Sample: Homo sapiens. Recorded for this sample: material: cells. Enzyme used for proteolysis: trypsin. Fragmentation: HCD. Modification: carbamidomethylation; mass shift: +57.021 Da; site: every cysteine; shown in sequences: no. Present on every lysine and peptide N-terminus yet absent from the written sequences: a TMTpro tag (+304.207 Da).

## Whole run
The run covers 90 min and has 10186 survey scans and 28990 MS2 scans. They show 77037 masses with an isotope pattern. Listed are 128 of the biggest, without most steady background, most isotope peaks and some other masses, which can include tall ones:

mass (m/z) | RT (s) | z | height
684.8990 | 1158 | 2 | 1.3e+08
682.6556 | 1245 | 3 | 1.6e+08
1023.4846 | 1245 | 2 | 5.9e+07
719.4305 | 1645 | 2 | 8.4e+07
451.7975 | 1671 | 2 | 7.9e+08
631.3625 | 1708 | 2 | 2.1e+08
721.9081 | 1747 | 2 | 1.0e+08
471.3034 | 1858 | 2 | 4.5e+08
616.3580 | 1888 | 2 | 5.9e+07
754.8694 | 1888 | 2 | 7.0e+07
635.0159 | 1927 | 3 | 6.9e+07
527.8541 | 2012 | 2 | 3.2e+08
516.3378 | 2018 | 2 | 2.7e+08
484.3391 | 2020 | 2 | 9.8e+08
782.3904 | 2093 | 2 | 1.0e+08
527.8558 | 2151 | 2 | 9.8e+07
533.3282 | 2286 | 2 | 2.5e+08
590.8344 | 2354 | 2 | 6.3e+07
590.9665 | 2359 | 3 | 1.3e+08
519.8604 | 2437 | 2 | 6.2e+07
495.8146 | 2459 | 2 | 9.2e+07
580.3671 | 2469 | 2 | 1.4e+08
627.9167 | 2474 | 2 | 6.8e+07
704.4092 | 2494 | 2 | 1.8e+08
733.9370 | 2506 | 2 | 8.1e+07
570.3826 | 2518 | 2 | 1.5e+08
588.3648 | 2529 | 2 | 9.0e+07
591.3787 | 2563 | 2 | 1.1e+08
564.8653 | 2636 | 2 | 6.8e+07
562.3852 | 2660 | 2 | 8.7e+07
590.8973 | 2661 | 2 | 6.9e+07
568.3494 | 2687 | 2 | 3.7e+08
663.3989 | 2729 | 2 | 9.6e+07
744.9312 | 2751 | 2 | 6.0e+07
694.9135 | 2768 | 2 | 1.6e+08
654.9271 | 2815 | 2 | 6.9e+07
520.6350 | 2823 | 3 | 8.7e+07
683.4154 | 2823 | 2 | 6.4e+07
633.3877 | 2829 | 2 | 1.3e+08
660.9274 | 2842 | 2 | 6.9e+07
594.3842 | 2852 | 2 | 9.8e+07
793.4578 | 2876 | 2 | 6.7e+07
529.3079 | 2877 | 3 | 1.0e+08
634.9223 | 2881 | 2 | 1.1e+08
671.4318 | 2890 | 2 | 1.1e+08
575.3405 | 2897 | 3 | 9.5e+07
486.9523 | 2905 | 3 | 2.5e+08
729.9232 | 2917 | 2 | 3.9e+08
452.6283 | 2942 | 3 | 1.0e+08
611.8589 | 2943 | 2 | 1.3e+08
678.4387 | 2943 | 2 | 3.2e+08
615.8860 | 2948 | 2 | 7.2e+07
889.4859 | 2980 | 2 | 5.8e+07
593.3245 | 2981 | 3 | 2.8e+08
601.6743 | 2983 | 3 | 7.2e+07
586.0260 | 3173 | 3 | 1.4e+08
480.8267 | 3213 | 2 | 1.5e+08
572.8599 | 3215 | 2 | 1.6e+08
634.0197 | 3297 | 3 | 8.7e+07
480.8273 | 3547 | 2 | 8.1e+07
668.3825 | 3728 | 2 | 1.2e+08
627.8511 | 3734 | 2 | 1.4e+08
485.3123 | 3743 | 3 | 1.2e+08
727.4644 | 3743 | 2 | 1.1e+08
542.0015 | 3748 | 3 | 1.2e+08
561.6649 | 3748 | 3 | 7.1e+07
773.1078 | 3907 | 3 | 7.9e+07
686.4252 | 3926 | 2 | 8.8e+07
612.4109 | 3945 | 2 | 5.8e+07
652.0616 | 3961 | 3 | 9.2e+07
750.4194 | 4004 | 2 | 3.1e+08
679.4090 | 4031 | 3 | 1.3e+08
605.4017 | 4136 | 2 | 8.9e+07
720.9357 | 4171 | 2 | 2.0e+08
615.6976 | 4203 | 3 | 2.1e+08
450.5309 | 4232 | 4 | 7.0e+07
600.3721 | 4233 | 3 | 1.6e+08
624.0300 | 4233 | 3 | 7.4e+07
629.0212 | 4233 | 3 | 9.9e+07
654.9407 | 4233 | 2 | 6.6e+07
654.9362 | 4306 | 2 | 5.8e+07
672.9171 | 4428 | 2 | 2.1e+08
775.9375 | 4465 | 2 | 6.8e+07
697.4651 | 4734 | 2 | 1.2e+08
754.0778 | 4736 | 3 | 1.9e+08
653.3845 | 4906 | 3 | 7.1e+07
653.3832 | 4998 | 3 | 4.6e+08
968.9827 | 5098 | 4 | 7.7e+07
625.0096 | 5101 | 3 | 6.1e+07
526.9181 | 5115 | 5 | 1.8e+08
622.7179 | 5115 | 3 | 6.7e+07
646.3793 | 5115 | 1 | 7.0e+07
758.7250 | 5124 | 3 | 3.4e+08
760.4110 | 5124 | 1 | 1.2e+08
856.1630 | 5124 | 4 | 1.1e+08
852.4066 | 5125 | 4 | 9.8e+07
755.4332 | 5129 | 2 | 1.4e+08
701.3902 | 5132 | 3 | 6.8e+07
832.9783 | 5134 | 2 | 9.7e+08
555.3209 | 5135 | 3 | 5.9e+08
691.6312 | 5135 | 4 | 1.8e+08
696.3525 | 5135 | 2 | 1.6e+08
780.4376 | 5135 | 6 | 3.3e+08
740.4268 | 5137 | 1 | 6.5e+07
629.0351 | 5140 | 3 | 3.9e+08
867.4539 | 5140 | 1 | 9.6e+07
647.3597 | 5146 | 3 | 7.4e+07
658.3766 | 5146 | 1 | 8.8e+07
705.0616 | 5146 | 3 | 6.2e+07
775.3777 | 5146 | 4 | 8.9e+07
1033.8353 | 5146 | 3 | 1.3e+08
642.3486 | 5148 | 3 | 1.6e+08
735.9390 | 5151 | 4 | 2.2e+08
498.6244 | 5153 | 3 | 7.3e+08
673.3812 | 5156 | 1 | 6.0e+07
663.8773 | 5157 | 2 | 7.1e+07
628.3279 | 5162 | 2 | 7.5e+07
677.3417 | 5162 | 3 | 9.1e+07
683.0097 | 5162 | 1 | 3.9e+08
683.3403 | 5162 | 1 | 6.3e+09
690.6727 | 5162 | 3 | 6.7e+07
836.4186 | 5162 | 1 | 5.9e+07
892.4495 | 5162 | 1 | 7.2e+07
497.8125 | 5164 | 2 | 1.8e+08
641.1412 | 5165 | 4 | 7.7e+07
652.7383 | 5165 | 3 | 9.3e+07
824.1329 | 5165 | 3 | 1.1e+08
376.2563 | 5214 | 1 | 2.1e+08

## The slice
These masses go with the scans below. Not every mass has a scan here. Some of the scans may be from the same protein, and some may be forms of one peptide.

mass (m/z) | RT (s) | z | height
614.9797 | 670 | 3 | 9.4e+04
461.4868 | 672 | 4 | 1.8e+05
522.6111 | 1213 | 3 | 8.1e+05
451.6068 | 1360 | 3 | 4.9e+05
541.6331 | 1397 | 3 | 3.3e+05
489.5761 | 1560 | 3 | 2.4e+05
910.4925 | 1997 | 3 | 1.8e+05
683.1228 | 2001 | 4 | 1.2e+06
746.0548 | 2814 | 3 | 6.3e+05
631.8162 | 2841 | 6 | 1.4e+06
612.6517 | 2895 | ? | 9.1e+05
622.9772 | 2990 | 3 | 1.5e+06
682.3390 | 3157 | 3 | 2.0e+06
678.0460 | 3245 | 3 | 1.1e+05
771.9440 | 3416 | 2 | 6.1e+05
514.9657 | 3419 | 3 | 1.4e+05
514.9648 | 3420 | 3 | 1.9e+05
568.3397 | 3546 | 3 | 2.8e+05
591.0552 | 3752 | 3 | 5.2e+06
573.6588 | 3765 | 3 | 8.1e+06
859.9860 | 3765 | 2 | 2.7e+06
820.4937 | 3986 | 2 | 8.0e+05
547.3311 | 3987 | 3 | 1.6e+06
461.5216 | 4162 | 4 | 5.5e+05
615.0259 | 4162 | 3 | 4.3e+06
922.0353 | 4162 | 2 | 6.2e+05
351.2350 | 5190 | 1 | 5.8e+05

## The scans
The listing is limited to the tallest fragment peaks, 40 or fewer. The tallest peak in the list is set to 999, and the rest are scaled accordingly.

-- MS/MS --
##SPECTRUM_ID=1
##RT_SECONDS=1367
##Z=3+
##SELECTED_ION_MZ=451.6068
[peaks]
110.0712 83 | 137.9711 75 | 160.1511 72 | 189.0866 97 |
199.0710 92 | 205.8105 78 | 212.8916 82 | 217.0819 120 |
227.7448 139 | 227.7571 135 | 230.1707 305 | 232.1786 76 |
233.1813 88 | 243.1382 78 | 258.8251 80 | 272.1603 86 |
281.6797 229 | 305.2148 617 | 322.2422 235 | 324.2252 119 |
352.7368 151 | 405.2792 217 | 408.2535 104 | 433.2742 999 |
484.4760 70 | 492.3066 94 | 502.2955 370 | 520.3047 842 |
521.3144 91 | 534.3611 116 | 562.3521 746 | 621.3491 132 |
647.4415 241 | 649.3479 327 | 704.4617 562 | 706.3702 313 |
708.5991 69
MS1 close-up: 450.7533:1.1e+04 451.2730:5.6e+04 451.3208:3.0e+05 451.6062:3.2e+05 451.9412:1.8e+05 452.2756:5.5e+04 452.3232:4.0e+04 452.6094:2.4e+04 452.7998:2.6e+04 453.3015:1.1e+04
Marked peaks: 534.3611 [y(2) +T(-18.01)K] | 647.4415 [y(3) +L] | 324.2252 [y(3) 2+] | 704.4617 [y(4) +G] | 352.7368 [y(4) 2+] | 433.2742 [b(1) +Q] | 520.3047 [b(2) +S] | 649.3479 [b(3) +E] | 706.3702 [b(4) +G] | 408.2535 [y(5)-H2O 2+] | 502.2955 [b(2)-H2O] | 405.2792 [a(1)] | 492.3066 [a(2)] | 621.3491 [a(3)] | 189.0866 [internal-SE-CO] | 199.0710 [internal-SE-H2O] | 217.0819 [internal-SE] | 305.2148 [cleaved tag]
Call: QSEGLT(-18.01)K
Confidence: probable, 90%
Protein: B-cell receptor-associated protein 31 (BCAP31, P51572)

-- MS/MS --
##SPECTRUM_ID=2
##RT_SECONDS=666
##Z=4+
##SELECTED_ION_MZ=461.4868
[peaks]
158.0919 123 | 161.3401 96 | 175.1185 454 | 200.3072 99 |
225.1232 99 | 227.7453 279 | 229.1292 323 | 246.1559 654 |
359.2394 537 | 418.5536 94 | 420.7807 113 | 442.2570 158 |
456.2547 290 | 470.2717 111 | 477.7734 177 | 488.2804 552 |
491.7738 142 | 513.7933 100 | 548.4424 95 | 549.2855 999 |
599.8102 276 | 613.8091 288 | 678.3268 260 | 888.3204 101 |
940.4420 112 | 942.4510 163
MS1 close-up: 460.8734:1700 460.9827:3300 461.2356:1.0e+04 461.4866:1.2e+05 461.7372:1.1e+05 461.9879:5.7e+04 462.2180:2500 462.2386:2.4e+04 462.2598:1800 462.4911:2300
Marked peaks: 175.1185 [y(1) +R] | 246.1559 [y(2) +A] | 359.2394 [y(3) +L] | 488.2804 [y(4) +E] | 456.2547 [b(5) 2+] | 491.7738 [b(6) 2+ +A] | 549.2855 [b(7) 2+ +D] | 613.8091 [b(8) 2+ +E] | 678.3268 [b(9) 2+ +E] | 158.0919 [y(1)-NH3] | 229.1292 [y(2)-NH3] | 470.2717 [y(4)-H2O]
Call: HRPSEADEEELAR
Confidence: confident, 99%
Protein: AP-3 complex subunit delta-1 (AP3D1, O14617)

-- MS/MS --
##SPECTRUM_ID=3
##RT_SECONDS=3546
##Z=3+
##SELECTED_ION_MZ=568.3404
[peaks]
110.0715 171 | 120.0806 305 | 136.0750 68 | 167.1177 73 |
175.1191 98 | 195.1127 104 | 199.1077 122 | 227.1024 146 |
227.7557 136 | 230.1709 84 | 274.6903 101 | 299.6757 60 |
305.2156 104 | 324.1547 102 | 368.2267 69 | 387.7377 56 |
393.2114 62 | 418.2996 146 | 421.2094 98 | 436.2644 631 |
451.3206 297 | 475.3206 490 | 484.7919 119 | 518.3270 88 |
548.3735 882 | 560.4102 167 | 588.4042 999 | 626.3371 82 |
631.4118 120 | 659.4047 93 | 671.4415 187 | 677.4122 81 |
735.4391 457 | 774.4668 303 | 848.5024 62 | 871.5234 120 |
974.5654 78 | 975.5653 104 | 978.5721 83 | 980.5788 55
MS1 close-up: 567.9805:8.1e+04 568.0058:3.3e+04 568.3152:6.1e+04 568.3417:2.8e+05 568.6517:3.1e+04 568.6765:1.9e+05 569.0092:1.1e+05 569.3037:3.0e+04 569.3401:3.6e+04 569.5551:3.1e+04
Marked peaks: 451.3206 [y(1) +K] | 548.3735 [y(2) +P] | 274.6903 [y(2) 2+] | 677.4122 [y(3) +E] | 774.4668 [y(4) +P] | 387.7377 [y(4) 2+] | 871.5234 [y(5) +P] | 436.2644 [y(5) 2+] | 484.7919 [y(6) 2+ +P] | 418.2996 [b(1) +L] | 475.3206 [b(2) +G] | 588.4042 [b(3) +L] | 735.4391 [b(4) +M(+15.99)] | 659.4047 [y(3)-H2O] | 671.4415 [b(4)-CH4SO] | 560.4102 [a(3)] | 167.1177 [internal-PP-CO] | 195.1127 [internal-PP] | 199.1077 [internal-PE-CO] | 227.1024 [internal-PE] | 324.1547 [internal-PPE] | 421.2094 [internal-PPPE] | 305.2156 [cleaved tag]
Call: LGLM(+15.99)PPPEPK
Confidence: confident, 99%
Protein: U4/U6 small nuclear ribonucleoprotein Prp3 (PRPF3, O43395)

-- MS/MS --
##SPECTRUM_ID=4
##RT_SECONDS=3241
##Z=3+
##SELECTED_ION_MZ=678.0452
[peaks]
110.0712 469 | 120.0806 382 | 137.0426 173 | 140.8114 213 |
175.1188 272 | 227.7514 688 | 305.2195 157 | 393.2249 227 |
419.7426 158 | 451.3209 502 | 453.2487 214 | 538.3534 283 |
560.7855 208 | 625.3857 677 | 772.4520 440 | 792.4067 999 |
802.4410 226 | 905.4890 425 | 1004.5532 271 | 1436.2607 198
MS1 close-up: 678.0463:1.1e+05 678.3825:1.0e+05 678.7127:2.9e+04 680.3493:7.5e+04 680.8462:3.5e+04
Marked peaks: 451.3209 [y(1) +K] | 538.3534 [y(2) +S] | 625.3857 [y(3) +S] | 772.4520 [y(4) +F] | 792.4067 [b(4)] | 905.4890 [b(5) +L] | 1004.5532 [b(6) +V] | 120.0806 [immonium F]
Call: TEQELVAGQFSSK
Confidence: confident, 99%
Protein: Retroelement silencing factor 1 (RESF1, Q9HCM1)

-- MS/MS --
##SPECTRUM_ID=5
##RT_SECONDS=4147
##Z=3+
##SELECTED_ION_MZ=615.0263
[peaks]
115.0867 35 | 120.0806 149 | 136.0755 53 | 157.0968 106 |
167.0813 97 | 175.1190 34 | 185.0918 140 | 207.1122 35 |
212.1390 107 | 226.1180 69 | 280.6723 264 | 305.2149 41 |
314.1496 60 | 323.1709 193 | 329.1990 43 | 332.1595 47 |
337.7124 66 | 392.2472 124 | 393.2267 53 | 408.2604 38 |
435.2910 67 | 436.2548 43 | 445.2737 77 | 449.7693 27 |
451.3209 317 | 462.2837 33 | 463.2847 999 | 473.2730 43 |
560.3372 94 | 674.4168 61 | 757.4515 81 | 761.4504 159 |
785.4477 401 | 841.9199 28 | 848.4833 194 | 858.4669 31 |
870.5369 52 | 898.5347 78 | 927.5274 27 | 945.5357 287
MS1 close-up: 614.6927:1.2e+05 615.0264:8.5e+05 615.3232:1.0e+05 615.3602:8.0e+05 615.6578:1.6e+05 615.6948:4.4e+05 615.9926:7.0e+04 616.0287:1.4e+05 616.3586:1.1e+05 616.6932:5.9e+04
Marked peaks: 451.3209 [y(1) +K] | 761.4504 [y(3) +FY] | 848.4833 [y(4) +S] | 945.5357 [y(5) +P] | 473.2730 [y(5) 2+] | 392.2472 [b(1) +S] | 463.2847 [b(2) +A] | 560.3372 [b(3) +P] | 785.4477 [b(5) +PQ] | 898.5347 [b(6) +L] | 927.5274 [y(5)-H2O] | 445.2737 [b(2)-H2O] | 435.2910 [a(2)] | 757.4515 [a(5)] | 870.5369 [a(6)] | 157.0968 [internal-PS-CO] | 167.0813 [internal-PS-H2O] | 185.0918 [internal-PS] | 226.1180 [internal-PQ] | 314.1496 [internal-PSF-H2O] | 323.1709 [internal-PPQ] | 332.1595 [internal-PSF] | 436.2548 [internal-PPQL] | 120.0806 [immonium F] | 136.0755 [immonium Y] | 305.2149 [cleaved tag]
Call: SAPPQLPSFYK
Confidence: confident, 99%
Protein: ATP-dependent RNA helicase DDX42 (DDX42, Q86XP3)

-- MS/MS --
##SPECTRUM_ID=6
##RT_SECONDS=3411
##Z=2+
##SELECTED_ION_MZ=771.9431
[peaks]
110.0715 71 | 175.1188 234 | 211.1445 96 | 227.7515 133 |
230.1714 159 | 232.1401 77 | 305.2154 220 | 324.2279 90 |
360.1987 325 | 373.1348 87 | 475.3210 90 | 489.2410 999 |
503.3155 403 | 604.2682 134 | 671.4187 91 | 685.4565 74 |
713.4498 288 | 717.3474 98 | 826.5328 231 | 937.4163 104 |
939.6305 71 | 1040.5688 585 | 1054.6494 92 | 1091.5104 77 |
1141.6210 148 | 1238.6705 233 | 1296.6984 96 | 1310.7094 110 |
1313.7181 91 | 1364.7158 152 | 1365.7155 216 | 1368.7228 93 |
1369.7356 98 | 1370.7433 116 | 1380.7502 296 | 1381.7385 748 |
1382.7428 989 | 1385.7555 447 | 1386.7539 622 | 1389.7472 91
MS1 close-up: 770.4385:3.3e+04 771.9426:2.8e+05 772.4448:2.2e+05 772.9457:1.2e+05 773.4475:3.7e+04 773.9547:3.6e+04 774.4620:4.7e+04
Marked peaks: 175.1188 [y(1) +R] | 232.1401 [y(2) +G] | 360.1987 [y(3) +Q] | 489.2410 [y(4) +E] | 604.2682 [y(5) +D] | 717.3474 [y(6) +L] | 1040.5688 [y(9) +PLI] | 1141.6210 [y(10) +T] | 503.3155 [b(2) +PT] | 713.4498 [b(4) +PL] | 826.5328 [b(5) +I] | 939.6305 [b(6) +L] | 1054.6494 [b(7) +D] | 475.3210 [a(2)] | 685.4565 [a(4)] | 211.1445 [internal-PL] | 324.2279 [internal-PLI] | 373.1348 [internal-DEQ] | 305.2154 [cleaved tag]
Call: PTPLILDEQGR
Confidence: confident, 99%
Protein: U4/U6 small nuclear ribonucleoprotein Prp3 (PRPF3, O43395)

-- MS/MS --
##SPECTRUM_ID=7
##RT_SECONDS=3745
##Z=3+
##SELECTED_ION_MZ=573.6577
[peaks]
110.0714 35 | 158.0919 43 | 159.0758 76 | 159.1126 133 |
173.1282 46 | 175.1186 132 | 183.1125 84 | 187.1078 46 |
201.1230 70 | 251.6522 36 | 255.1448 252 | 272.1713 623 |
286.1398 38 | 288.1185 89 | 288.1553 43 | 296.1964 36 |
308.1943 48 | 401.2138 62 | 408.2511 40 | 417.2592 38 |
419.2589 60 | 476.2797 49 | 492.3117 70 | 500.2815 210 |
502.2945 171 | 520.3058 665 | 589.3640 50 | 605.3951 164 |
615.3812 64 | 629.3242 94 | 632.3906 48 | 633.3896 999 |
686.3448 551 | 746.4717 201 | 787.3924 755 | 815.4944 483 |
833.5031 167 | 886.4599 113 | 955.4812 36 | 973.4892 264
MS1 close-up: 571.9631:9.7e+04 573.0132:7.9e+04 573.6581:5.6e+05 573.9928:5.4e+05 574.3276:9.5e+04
Marked peaks: 175.1186 [y(1) +R] | 272.1713 [y(2) +P] | 401.2138 [y(3) +E] | 500.2815 [y(4) +V] | 629.3242 [y(5) +E] | 686.3448 [y(6) +G] | 787.3924 [y(7) +T] | 886.4599 [y(8) +V] | 973.4892 [y(9) +S] | 419.2589 [b(2) +GG] | 520.3058 [b(3) +T] | 633.3896 [b(4) +L] | 746.4717 [b(5) +L] | 833.5031 [b(6) +S] | 158.0919 [y(1)-NH3] | 255.1448 [y(2)-NH3] | 955.4812 [y(9)-H2O] | 502.2945 [b(3)-H2O] | 615.3812 [b(4)-H2O] | 815.4944 [b(6)-H2O] | 492.3117 [a(3)] | 605.3951 [a(4)] | 159.0758 [internal-GT] | 159.1126 [internal-SV-CO] | 173.1282 [internal-LS-CO] | 183.1125 [internal-LS-H2O] | 187.1078 [internal-SV] | 201.1230 [internal-LS] | 286.1398 [internal-GEV] | 288.1185 [internal-TGE] | 288.1553 [internal-SVT]
Call: GGTLLSVTGEVEPR
Confidence: confident, 99%
Protein: Cleavage stimulation factor subunit 2 tau variant (CSTF2T, Q9H0L4) (or a close relative)

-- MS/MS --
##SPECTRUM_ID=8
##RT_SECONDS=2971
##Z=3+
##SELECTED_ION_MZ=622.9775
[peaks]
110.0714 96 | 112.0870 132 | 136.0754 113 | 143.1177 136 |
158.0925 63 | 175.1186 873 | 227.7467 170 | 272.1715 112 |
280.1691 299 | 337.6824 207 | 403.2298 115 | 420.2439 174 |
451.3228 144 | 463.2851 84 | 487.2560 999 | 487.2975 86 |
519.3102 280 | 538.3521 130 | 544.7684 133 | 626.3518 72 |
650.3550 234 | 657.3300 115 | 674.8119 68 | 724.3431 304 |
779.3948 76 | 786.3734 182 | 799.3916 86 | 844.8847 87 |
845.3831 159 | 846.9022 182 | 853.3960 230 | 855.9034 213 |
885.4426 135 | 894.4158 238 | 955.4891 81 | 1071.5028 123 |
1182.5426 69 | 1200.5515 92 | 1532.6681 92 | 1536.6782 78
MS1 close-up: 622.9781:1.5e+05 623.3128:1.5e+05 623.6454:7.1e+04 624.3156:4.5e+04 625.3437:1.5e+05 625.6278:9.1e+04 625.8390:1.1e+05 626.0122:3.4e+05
Marked peaks: 175.1186 [y(1) +R] | 403.2298 [y(3) +LD] | 280.1691 [y(4) 2+ +R] | 337.6824 [y(5) 2+ +D] | 487.2560 [y(8) 2+ +AVE] | 544.7684 [y(9) 2+ +D] | 674.8119 [y(11) 2+ +ME] | 724.3431 [y(12) 2+ +V] | 420.2439 [b(1) +D] | 519.3102 [b(2) +V] | 650.3550 [b(3) +M] | 779.3948 [b(4) +E] | 894.4158 [b(5) +D] | 846.9022 [b(12) 2+] | 158.0925 [y(1)-NH3] | 657.3300 [y(5)-NH3] | 786.3734 [y(6)-NH3] | 885.4426 [y(7)-NH3] | 955.4891 [y(8)-H2O] | 1071.5028 [y(9)-NH3] | 1200.5515 [y(10)-NH3] | 112.0870 [immonium R-NH3]
Call: DVMEDAVEDRLDR
Confidence: confident, 99%
Protein: Syntaxin-binding protein 2 (STXBP2, Q15833)

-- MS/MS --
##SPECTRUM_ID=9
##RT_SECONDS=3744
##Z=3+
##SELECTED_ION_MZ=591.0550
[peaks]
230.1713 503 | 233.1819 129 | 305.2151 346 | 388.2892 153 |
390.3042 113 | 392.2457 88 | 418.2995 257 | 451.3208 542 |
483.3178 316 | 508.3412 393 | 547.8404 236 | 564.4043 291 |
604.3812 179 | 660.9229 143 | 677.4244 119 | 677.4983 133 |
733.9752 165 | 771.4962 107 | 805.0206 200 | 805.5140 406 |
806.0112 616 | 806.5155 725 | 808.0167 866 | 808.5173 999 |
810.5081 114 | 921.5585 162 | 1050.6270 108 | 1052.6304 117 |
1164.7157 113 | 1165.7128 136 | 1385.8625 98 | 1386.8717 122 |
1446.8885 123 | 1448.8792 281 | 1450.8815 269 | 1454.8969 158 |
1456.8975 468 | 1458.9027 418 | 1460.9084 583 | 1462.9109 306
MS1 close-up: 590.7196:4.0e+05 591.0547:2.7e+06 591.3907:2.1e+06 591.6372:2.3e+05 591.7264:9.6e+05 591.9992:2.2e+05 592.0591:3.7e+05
Marked peaks: 451.3208 [y(1) +K] | 564.4043 [y(2) +L] | 921.5585 [y(5) +DEL] | 418.2995 [b(1) +L] | 483.3178 [b(3) 2+ +KD] | 547.8404 [b(4) 2+ +E] | 604.3812 [b(5) 2+ +L] | 660.9229 [b(6) 2+ +L] | 390.3042 [a(1)] | 305.2151 [cleaved tag]
Call: LKDELLK
Confidence: confident, 99%
Protein: Glomulin (GLMN, Q92990)

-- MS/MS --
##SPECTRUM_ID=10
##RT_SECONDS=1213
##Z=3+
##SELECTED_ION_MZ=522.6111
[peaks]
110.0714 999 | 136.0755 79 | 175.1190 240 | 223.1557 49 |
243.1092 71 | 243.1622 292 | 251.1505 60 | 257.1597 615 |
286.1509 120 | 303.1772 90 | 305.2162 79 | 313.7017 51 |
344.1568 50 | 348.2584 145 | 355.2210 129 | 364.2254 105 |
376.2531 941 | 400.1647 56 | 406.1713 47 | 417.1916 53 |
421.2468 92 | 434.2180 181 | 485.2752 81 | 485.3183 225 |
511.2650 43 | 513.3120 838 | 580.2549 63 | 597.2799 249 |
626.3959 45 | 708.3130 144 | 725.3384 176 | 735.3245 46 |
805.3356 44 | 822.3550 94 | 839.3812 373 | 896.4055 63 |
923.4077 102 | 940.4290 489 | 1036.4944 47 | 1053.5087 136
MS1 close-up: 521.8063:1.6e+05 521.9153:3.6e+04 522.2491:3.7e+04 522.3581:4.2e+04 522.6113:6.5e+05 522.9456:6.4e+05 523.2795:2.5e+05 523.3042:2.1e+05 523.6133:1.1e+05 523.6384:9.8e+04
Marked peaks: 175.1190 [y(1) +R] | 303.1772 [y(2) +Q] | 434.2180 [y(3) +M] | 597.2799 [y(4) +Y] | 725.3384 [y(5) +Q] | 839.3812 [y(6) +N] | 940.4290 [y(7) +T] | 1053.5087 [y(8) +L] | 376.2531 [b(1) +A] | 513.3120 [b(2) +H] | 257.1597 [b(2) 2+] | 626.3959 [b(3) +L] | 313.7017 [b(3) 2+] | 364.2254 [b(4) 2+ +T] | 421.2468 [b(5) 2+ +N] | 485.2752 [b(6) 2+ +Q] | 286.1509 [y(2)-NH3] | 417.1916 [y(3)-NH3] | 580.2549 [y(4)-NH3] | 708.3130 [y(5)-NH3] | 822.3550 [y(6)-NH3] | 923.4077 [y(7)-NH3] | 1036.4944 [y(8)-NH3] | 355.2210 [b(4)-H2O 2+] | 348.2584 [a(1)] | 485.3183 [a(2)] | 223.1557 [internal-HL-CO] | 243.1092 [internal-NQ] | 251.1505 [internal-HL] | 344.1568 [internal-TNQ] | 406.1713 [internal-NQY] | 110.0714 [immonium H] | 136.0755 [immonium Y] | 305.2162 [cleaved tag]
Call: AHLTNQYMQR
Confidence: confident, 99%
Protein: Polyadenylate-binding protein 1 (PABPC1, P11940) (or a close relative)

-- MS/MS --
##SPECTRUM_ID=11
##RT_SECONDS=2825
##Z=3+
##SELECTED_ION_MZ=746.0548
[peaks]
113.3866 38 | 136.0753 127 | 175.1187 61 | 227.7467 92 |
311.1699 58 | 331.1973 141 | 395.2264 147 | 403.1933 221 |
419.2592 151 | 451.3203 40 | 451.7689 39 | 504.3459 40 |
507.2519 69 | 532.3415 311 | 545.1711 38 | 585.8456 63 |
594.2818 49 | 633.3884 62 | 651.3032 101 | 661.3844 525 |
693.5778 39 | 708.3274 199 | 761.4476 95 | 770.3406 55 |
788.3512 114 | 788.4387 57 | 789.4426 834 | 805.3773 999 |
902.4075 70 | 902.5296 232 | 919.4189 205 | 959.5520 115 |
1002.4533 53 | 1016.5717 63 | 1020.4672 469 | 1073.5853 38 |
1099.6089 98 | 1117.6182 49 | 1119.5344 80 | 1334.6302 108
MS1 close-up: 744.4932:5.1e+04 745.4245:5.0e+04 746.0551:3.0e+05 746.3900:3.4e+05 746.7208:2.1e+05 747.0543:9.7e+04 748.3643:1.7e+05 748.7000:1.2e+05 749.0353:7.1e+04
Marked peaks: 175.1187 [y(1) +R] | 507.2519 [y(5)] | 594.2818 [y(6) +S] | 651.3032 [y(7) +G] | 708.3274 [y(8) +G] | 805.3773 [y(9) +P] | 403.1933 [y(9) 2+] | 919.4189 [y(10) +N] | 1020.4672 [y(11) +T] | 1119.5344 [y(12) +V] | 1334.6302 [y(15) +GGT] | 419.2592 [b(1) +N] | 532.3415 [b(2) +L] | 661.3844 [b(3) +E] | 789.4426 [b(4) +Q] | 902.5296 [b(5) +L] | 959.5520 [b(6) +G] | 1016.5717 [b(7) +G] | 1117.6182 [b(8) +T] | 788.3512 [y(9)-NH3] | 902.4075 [y(10)-NH3] | 1002.4533 [y(11)-H2O] | 1099.6089 [b(8)-H2O] | 504.3459 [a(2)] | 633.3884 [a(3)] | 761.4476 [a(4)]
Call: NLEQLGGTVTNPGGSGTSSR
Confidence: confident, 99%
Protein: Syntaxin-binding protein 2 (STXBP2, Q15833)

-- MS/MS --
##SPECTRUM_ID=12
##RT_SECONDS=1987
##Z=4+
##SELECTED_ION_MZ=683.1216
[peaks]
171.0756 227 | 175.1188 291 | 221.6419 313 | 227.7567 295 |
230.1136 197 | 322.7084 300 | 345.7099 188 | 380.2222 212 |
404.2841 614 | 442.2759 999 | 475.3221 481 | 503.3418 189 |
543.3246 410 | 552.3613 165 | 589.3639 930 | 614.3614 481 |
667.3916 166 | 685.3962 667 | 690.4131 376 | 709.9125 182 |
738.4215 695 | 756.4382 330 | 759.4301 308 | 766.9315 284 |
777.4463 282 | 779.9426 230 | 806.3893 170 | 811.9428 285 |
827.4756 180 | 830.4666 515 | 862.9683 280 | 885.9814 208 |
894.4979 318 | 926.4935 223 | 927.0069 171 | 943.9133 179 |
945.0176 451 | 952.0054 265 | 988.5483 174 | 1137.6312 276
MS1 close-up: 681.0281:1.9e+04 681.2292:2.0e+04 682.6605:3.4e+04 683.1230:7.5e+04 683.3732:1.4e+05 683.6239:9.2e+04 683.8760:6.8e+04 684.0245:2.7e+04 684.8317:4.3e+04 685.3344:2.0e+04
Marked peaks: 175.1188 [y(1) +R] | 442.2759 [y(4) +PAV] | 221.6419 [y(4) 2+] | 543.3246 [y(5) +T] | 614.3614 [y(6) +A] | 685.3962 [y(7) +A] | 756.4382 [y(8) +A] | 827.4756 [y(9) +A] | 1137.6312 [y(13)] | 709.9125 [y(15) 2+ +PR(+28.03)] | 738.4215 [y(16) 2+ +G] | 811.9428 [y(17) 2+ +M(+15.99)] | 926.4935 [y(19) 2+ +QT] | 404.2841 [b(1) +V] | 475.3221 [b(2) +A] | 589.3639 [b(3) +N] | 690.4131 [b(4) +T] | 777.4463 [b(5) +S] | 952.0054 [b(16) 2+] | 667.3916 [y(7)-H2O] | 779.9426 [y(17)-CH4SO 2+] | 894.4979 [y(19)-CH4SO 2+] | 759.4301 [b(5)-H2O] | 988.5483 [b(7)-H2O] | 230.1136 [internal-TQ]
Call: VANTSTQTM(+15.99)GPR(+28.03)PAAAAAAATPAVR
Confidence: probable, 85%
Protein: Polyadenylate-binding protein 1 (PABPC1, P11940)

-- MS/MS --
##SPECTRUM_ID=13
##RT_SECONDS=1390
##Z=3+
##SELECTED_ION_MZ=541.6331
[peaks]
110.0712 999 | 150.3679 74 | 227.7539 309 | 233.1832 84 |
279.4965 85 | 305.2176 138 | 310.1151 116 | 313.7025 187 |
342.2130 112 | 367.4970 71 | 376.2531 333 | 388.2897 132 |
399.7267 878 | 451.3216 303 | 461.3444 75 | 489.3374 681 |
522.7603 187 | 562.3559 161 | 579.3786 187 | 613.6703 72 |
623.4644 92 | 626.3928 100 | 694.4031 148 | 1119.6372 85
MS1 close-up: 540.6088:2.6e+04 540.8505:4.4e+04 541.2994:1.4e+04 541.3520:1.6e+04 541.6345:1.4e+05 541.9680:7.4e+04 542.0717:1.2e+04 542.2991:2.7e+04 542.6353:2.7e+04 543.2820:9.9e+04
Marked peaks: 451.3216 [y(1) +K] | 579.3786 [y(2) +Q] | 694.4031 [y(3) +D] | 376.2531 [b(1) +A] | 489.3374 [b(2) +L] | 626.3928 [b(3) +H] | 313.7025 [b(3) 2+] | 342.2130 [b(4) 2+ +G] | 399.7267 [b(5) 2+ +D] | 522.7603 [b(7) 2+ +MD] | 562.3559 [y(2)-NH3] | 461.3444 [a(2)] | 310.1151 [internal-HGD] | 110.0712 [immonium H] | 305.2176 [cleaved tag]
Call: ALHGDMDQK
Confidence: confident, 99%
Protein: Eukaryotic initiation factor 4A-II (EIF4A2, Q14240)

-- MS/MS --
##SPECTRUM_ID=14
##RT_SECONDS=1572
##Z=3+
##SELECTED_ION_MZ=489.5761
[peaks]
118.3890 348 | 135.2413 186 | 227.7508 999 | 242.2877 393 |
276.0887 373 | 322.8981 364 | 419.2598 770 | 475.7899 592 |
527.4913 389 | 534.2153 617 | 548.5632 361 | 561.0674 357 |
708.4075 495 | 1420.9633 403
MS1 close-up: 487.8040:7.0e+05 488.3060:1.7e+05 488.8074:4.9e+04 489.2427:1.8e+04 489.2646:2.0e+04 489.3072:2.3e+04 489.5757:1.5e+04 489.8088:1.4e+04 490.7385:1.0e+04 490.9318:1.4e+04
Marked peaks: 534.2153 [y(4)] | 419.2598 [b(1) +N]
Call: NLDDGIDDER as its M+1 isotope
Confidence: possible, 50%
Protein: Polyadenylate-binding protein 1 (PABPC1, P11940) (or a close relative), if the peptide is right

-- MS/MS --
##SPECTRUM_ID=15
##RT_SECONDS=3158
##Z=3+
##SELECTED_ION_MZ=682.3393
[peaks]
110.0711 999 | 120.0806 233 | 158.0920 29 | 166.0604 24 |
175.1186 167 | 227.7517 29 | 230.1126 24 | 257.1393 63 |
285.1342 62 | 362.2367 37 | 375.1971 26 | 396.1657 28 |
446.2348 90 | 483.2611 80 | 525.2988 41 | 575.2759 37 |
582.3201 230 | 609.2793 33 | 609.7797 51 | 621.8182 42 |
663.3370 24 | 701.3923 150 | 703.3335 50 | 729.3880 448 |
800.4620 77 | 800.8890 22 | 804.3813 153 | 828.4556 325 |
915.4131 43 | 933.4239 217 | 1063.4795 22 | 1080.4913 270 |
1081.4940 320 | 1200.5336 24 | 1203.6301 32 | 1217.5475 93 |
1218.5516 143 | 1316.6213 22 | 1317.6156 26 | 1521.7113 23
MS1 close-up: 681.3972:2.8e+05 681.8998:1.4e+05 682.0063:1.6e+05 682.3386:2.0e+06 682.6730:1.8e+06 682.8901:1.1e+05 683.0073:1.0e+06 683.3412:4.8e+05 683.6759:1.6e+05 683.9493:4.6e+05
Marked peaks: 175.1186 [y(1) +R] | 375.1971 [y(3) +AE] | 446.2348 [y(4) +A] | 575.2759 [y(5) +E] | 703.3335 [y(6) +Q] | 804.3813 [y(7) +T] | 933.4239 [y(8) +E] | 1080.4913 [y(9) +F] | 1217.5475 [y(10) +H] | 609.2793 [y(10) 2+] | 1316.6213 [y(11) +V] | 362.2367 [b(1) +G] | 525.2988 [b(2) +Y] | 582.3201 [b(3) +G] | 729.3880 [b(4) +F] | 828.4556 [b(5) +V] | 483.2611 [b(6) 2+ +H] | 158.0920 [y(1)-NH3] | 915.4131 [y(8)-H2O] | 1200.5336 [y(10)-NH3] | 701.3923 [a(4)] | 800.4620 [a(5)] | 230.1126 [internal-TQ] | 257.1393 [internal-HF-CO] | 285.1342 [internal-HF] | 110.0711 [immonium H] | 120.0806 [immonium F] | 1081.4940 [y(9) isotope] | 1317.6156 [y(11) isotope]
Call: GYGFVHFETQEAAER
Confidence: confident, 99%
Protein: Polyadenylate-binding protein 1 (PABPC1, P11940)

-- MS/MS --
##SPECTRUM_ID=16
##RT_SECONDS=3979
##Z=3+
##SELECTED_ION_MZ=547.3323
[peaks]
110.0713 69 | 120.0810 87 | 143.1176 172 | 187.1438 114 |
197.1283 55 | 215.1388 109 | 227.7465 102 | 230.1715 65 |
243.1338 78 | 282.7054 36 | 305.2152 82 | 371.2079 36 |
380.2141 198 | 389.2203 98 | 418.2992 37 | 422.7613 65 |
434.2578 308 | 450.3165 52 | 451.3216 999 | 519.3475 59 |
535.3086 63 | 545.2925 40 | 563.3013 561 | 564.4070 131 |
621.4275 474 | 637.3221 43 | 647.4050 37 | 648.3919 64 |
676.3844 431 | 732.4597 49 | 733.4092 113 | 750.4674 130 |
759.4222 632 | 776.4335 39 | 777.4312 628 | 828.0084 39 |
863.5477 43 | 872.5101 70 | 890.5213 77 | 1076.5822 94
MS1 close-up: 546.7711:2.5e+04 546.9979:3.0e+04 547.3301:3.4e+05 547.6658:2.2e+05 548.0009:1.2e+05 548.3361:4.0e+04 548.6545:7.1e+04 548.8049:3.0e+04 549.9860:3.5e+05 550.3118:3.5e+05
Marked peaks: 451.3216 [y(1) +K] | 564.4070 [y(2) +I] | 282.7054 [y(2) 2+] | 621.4275 [y(3) +G] | 750.4674 [y(4) +E] | 863.5477 [y(5) +L] | 434.2578 [b(1) +E] | 563.3013 [b(2) +E] | 676.3844 [b(3) +L] | 777.4312 [b(4) +T] | 890.5213 [b(5) +L] | 1076.5822 [b(7) +EG] | 732.4597 [y(4)-H2O] | 545.2925 [b(2)-H2O] | 759.4222 [b(4)-H2O] | 872.5101 [b(5)-H2O] | 535.3086 [a(2)] | 648.3919 [a(3)] | 187.1438 [internal-LT-CO] | 197.1283 [internal-LT-H2O] | 215.1388 [internal-LT] | 243.1338 [internal-EL] | 305.2152 [cleaved tag]
Call: EELTLEGIK
Confidence: confident, 99%
Protein: Eukaryotic initiation factor 4A-II (EIF4A2, Q14240)

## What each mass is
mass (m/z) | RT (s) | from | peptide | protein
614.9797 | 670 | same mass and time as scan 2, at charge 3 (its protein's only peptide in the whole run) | HRPSEADEEELAR | AP3D1 (rests on one peptide)
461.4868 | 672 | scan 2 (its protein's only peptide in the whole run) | HRPSEADEEELAR | AP3D1 (rests on one peptide)
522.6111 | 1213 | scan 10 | AHLTNQYMQR | PABPC1 (or a close relative)
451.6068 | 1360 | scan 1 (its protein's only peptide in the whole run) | QSEGLT(-18.01)K | BCAP31 (rests on one peptide)
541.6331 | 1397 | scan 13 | ALHGDMDQK | EIF4A2
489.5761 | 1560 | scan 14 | NLDDGIDDER as its M+1 isotope (uncertain) | PABPC1 (or a close relative), if the peptide is right
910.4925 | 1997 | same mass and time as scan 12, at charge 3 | VANTSTQTM(+15.99)GPR(+28.03)PAAAAAAATPAVR | PABPC1
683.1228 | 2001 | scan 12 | VANTSTQTM(+15.99)GPR(+28.03)PAAAAAAATPAVR | PABPC1
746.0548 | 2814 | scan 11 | NLEQLGGTVTNPGGSGTSSR | STXBP2
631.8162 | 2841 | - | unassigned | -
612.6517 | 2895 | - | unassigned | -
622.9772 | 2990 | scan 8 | DVMEDAVEDRLDR | STXBP2
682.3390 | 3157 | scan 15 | GYGFVHFETQEAAER | PABPC1
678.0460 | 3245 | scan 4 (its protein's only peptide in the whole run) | TEQELVAGQFSSK | RESF1 (rests on one peptide)
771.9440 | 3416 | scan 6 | PTPLILDEQGR | PRPF3
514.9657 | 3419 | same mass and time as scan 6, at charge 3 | PTPLILDEQGR | PRPF3
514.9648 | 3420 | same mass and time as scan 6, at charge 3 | PTPLILDEQGR | PRPF3
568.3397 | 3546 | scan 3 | LGLM(+15.99)PPPEPK | PRPF3
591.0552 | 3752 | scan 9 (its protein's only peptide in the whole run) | LKDELLK | GLMN (rests on one peptide)
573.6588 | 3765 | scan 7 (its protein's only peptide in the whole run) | GGTLLSVTGEVEPR | CSTF2T (or a close relative) (rests on one peptide)
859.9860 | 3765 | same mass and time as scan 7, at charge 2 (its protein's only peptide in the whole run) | GGTLLSVTGEVEPR | CSTF2T (or a close relative) (rests on one peptide)
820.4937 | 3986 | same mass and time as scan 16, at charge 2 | EELTLEGIK | EIF4A2
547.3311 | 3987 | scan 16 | EELTLEGIK | EIF4A2
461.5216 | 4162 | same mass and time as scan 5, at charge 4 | SAPPQLPSFYK | DDX42
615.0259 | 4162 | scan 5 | SAPPQLPSFYK | DDX42
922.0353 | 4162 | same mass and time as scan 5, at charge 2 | SAPPQLPSFYK | DDX42
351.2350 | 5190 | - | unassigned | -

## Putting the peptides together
- Scans 3 and 6: 2 peptides of U4/U6 small nuclear ribonucleoprotein Prp3 (PRPF3, O43395). These scans cover residues 253-263 and 466-475 of its 683 residues.
- Scans 8 and 11: 2 peptides of Syntaxin-binding protein 2 (STXBP2, Q15833). These scans cover residues 440-459 and 481-493 of its 593 residues.
- Scans 10, 12 and 15: 3 peptides of Polyadenylate-binding protein 1 (PABPC1, P11940). These scans cover residues 139-153, 376-385 and 482-506 of its 636 residues. 1 of the peptides could also come from a close relative. Scan 14 may belong here too.
- Scans 13 and 16: 2 peptides of Eukaryotic initiation factor 4A-II (EIF4A2, Q14240). These scans cover residues 240-248 and 302-310 of its 407 residues.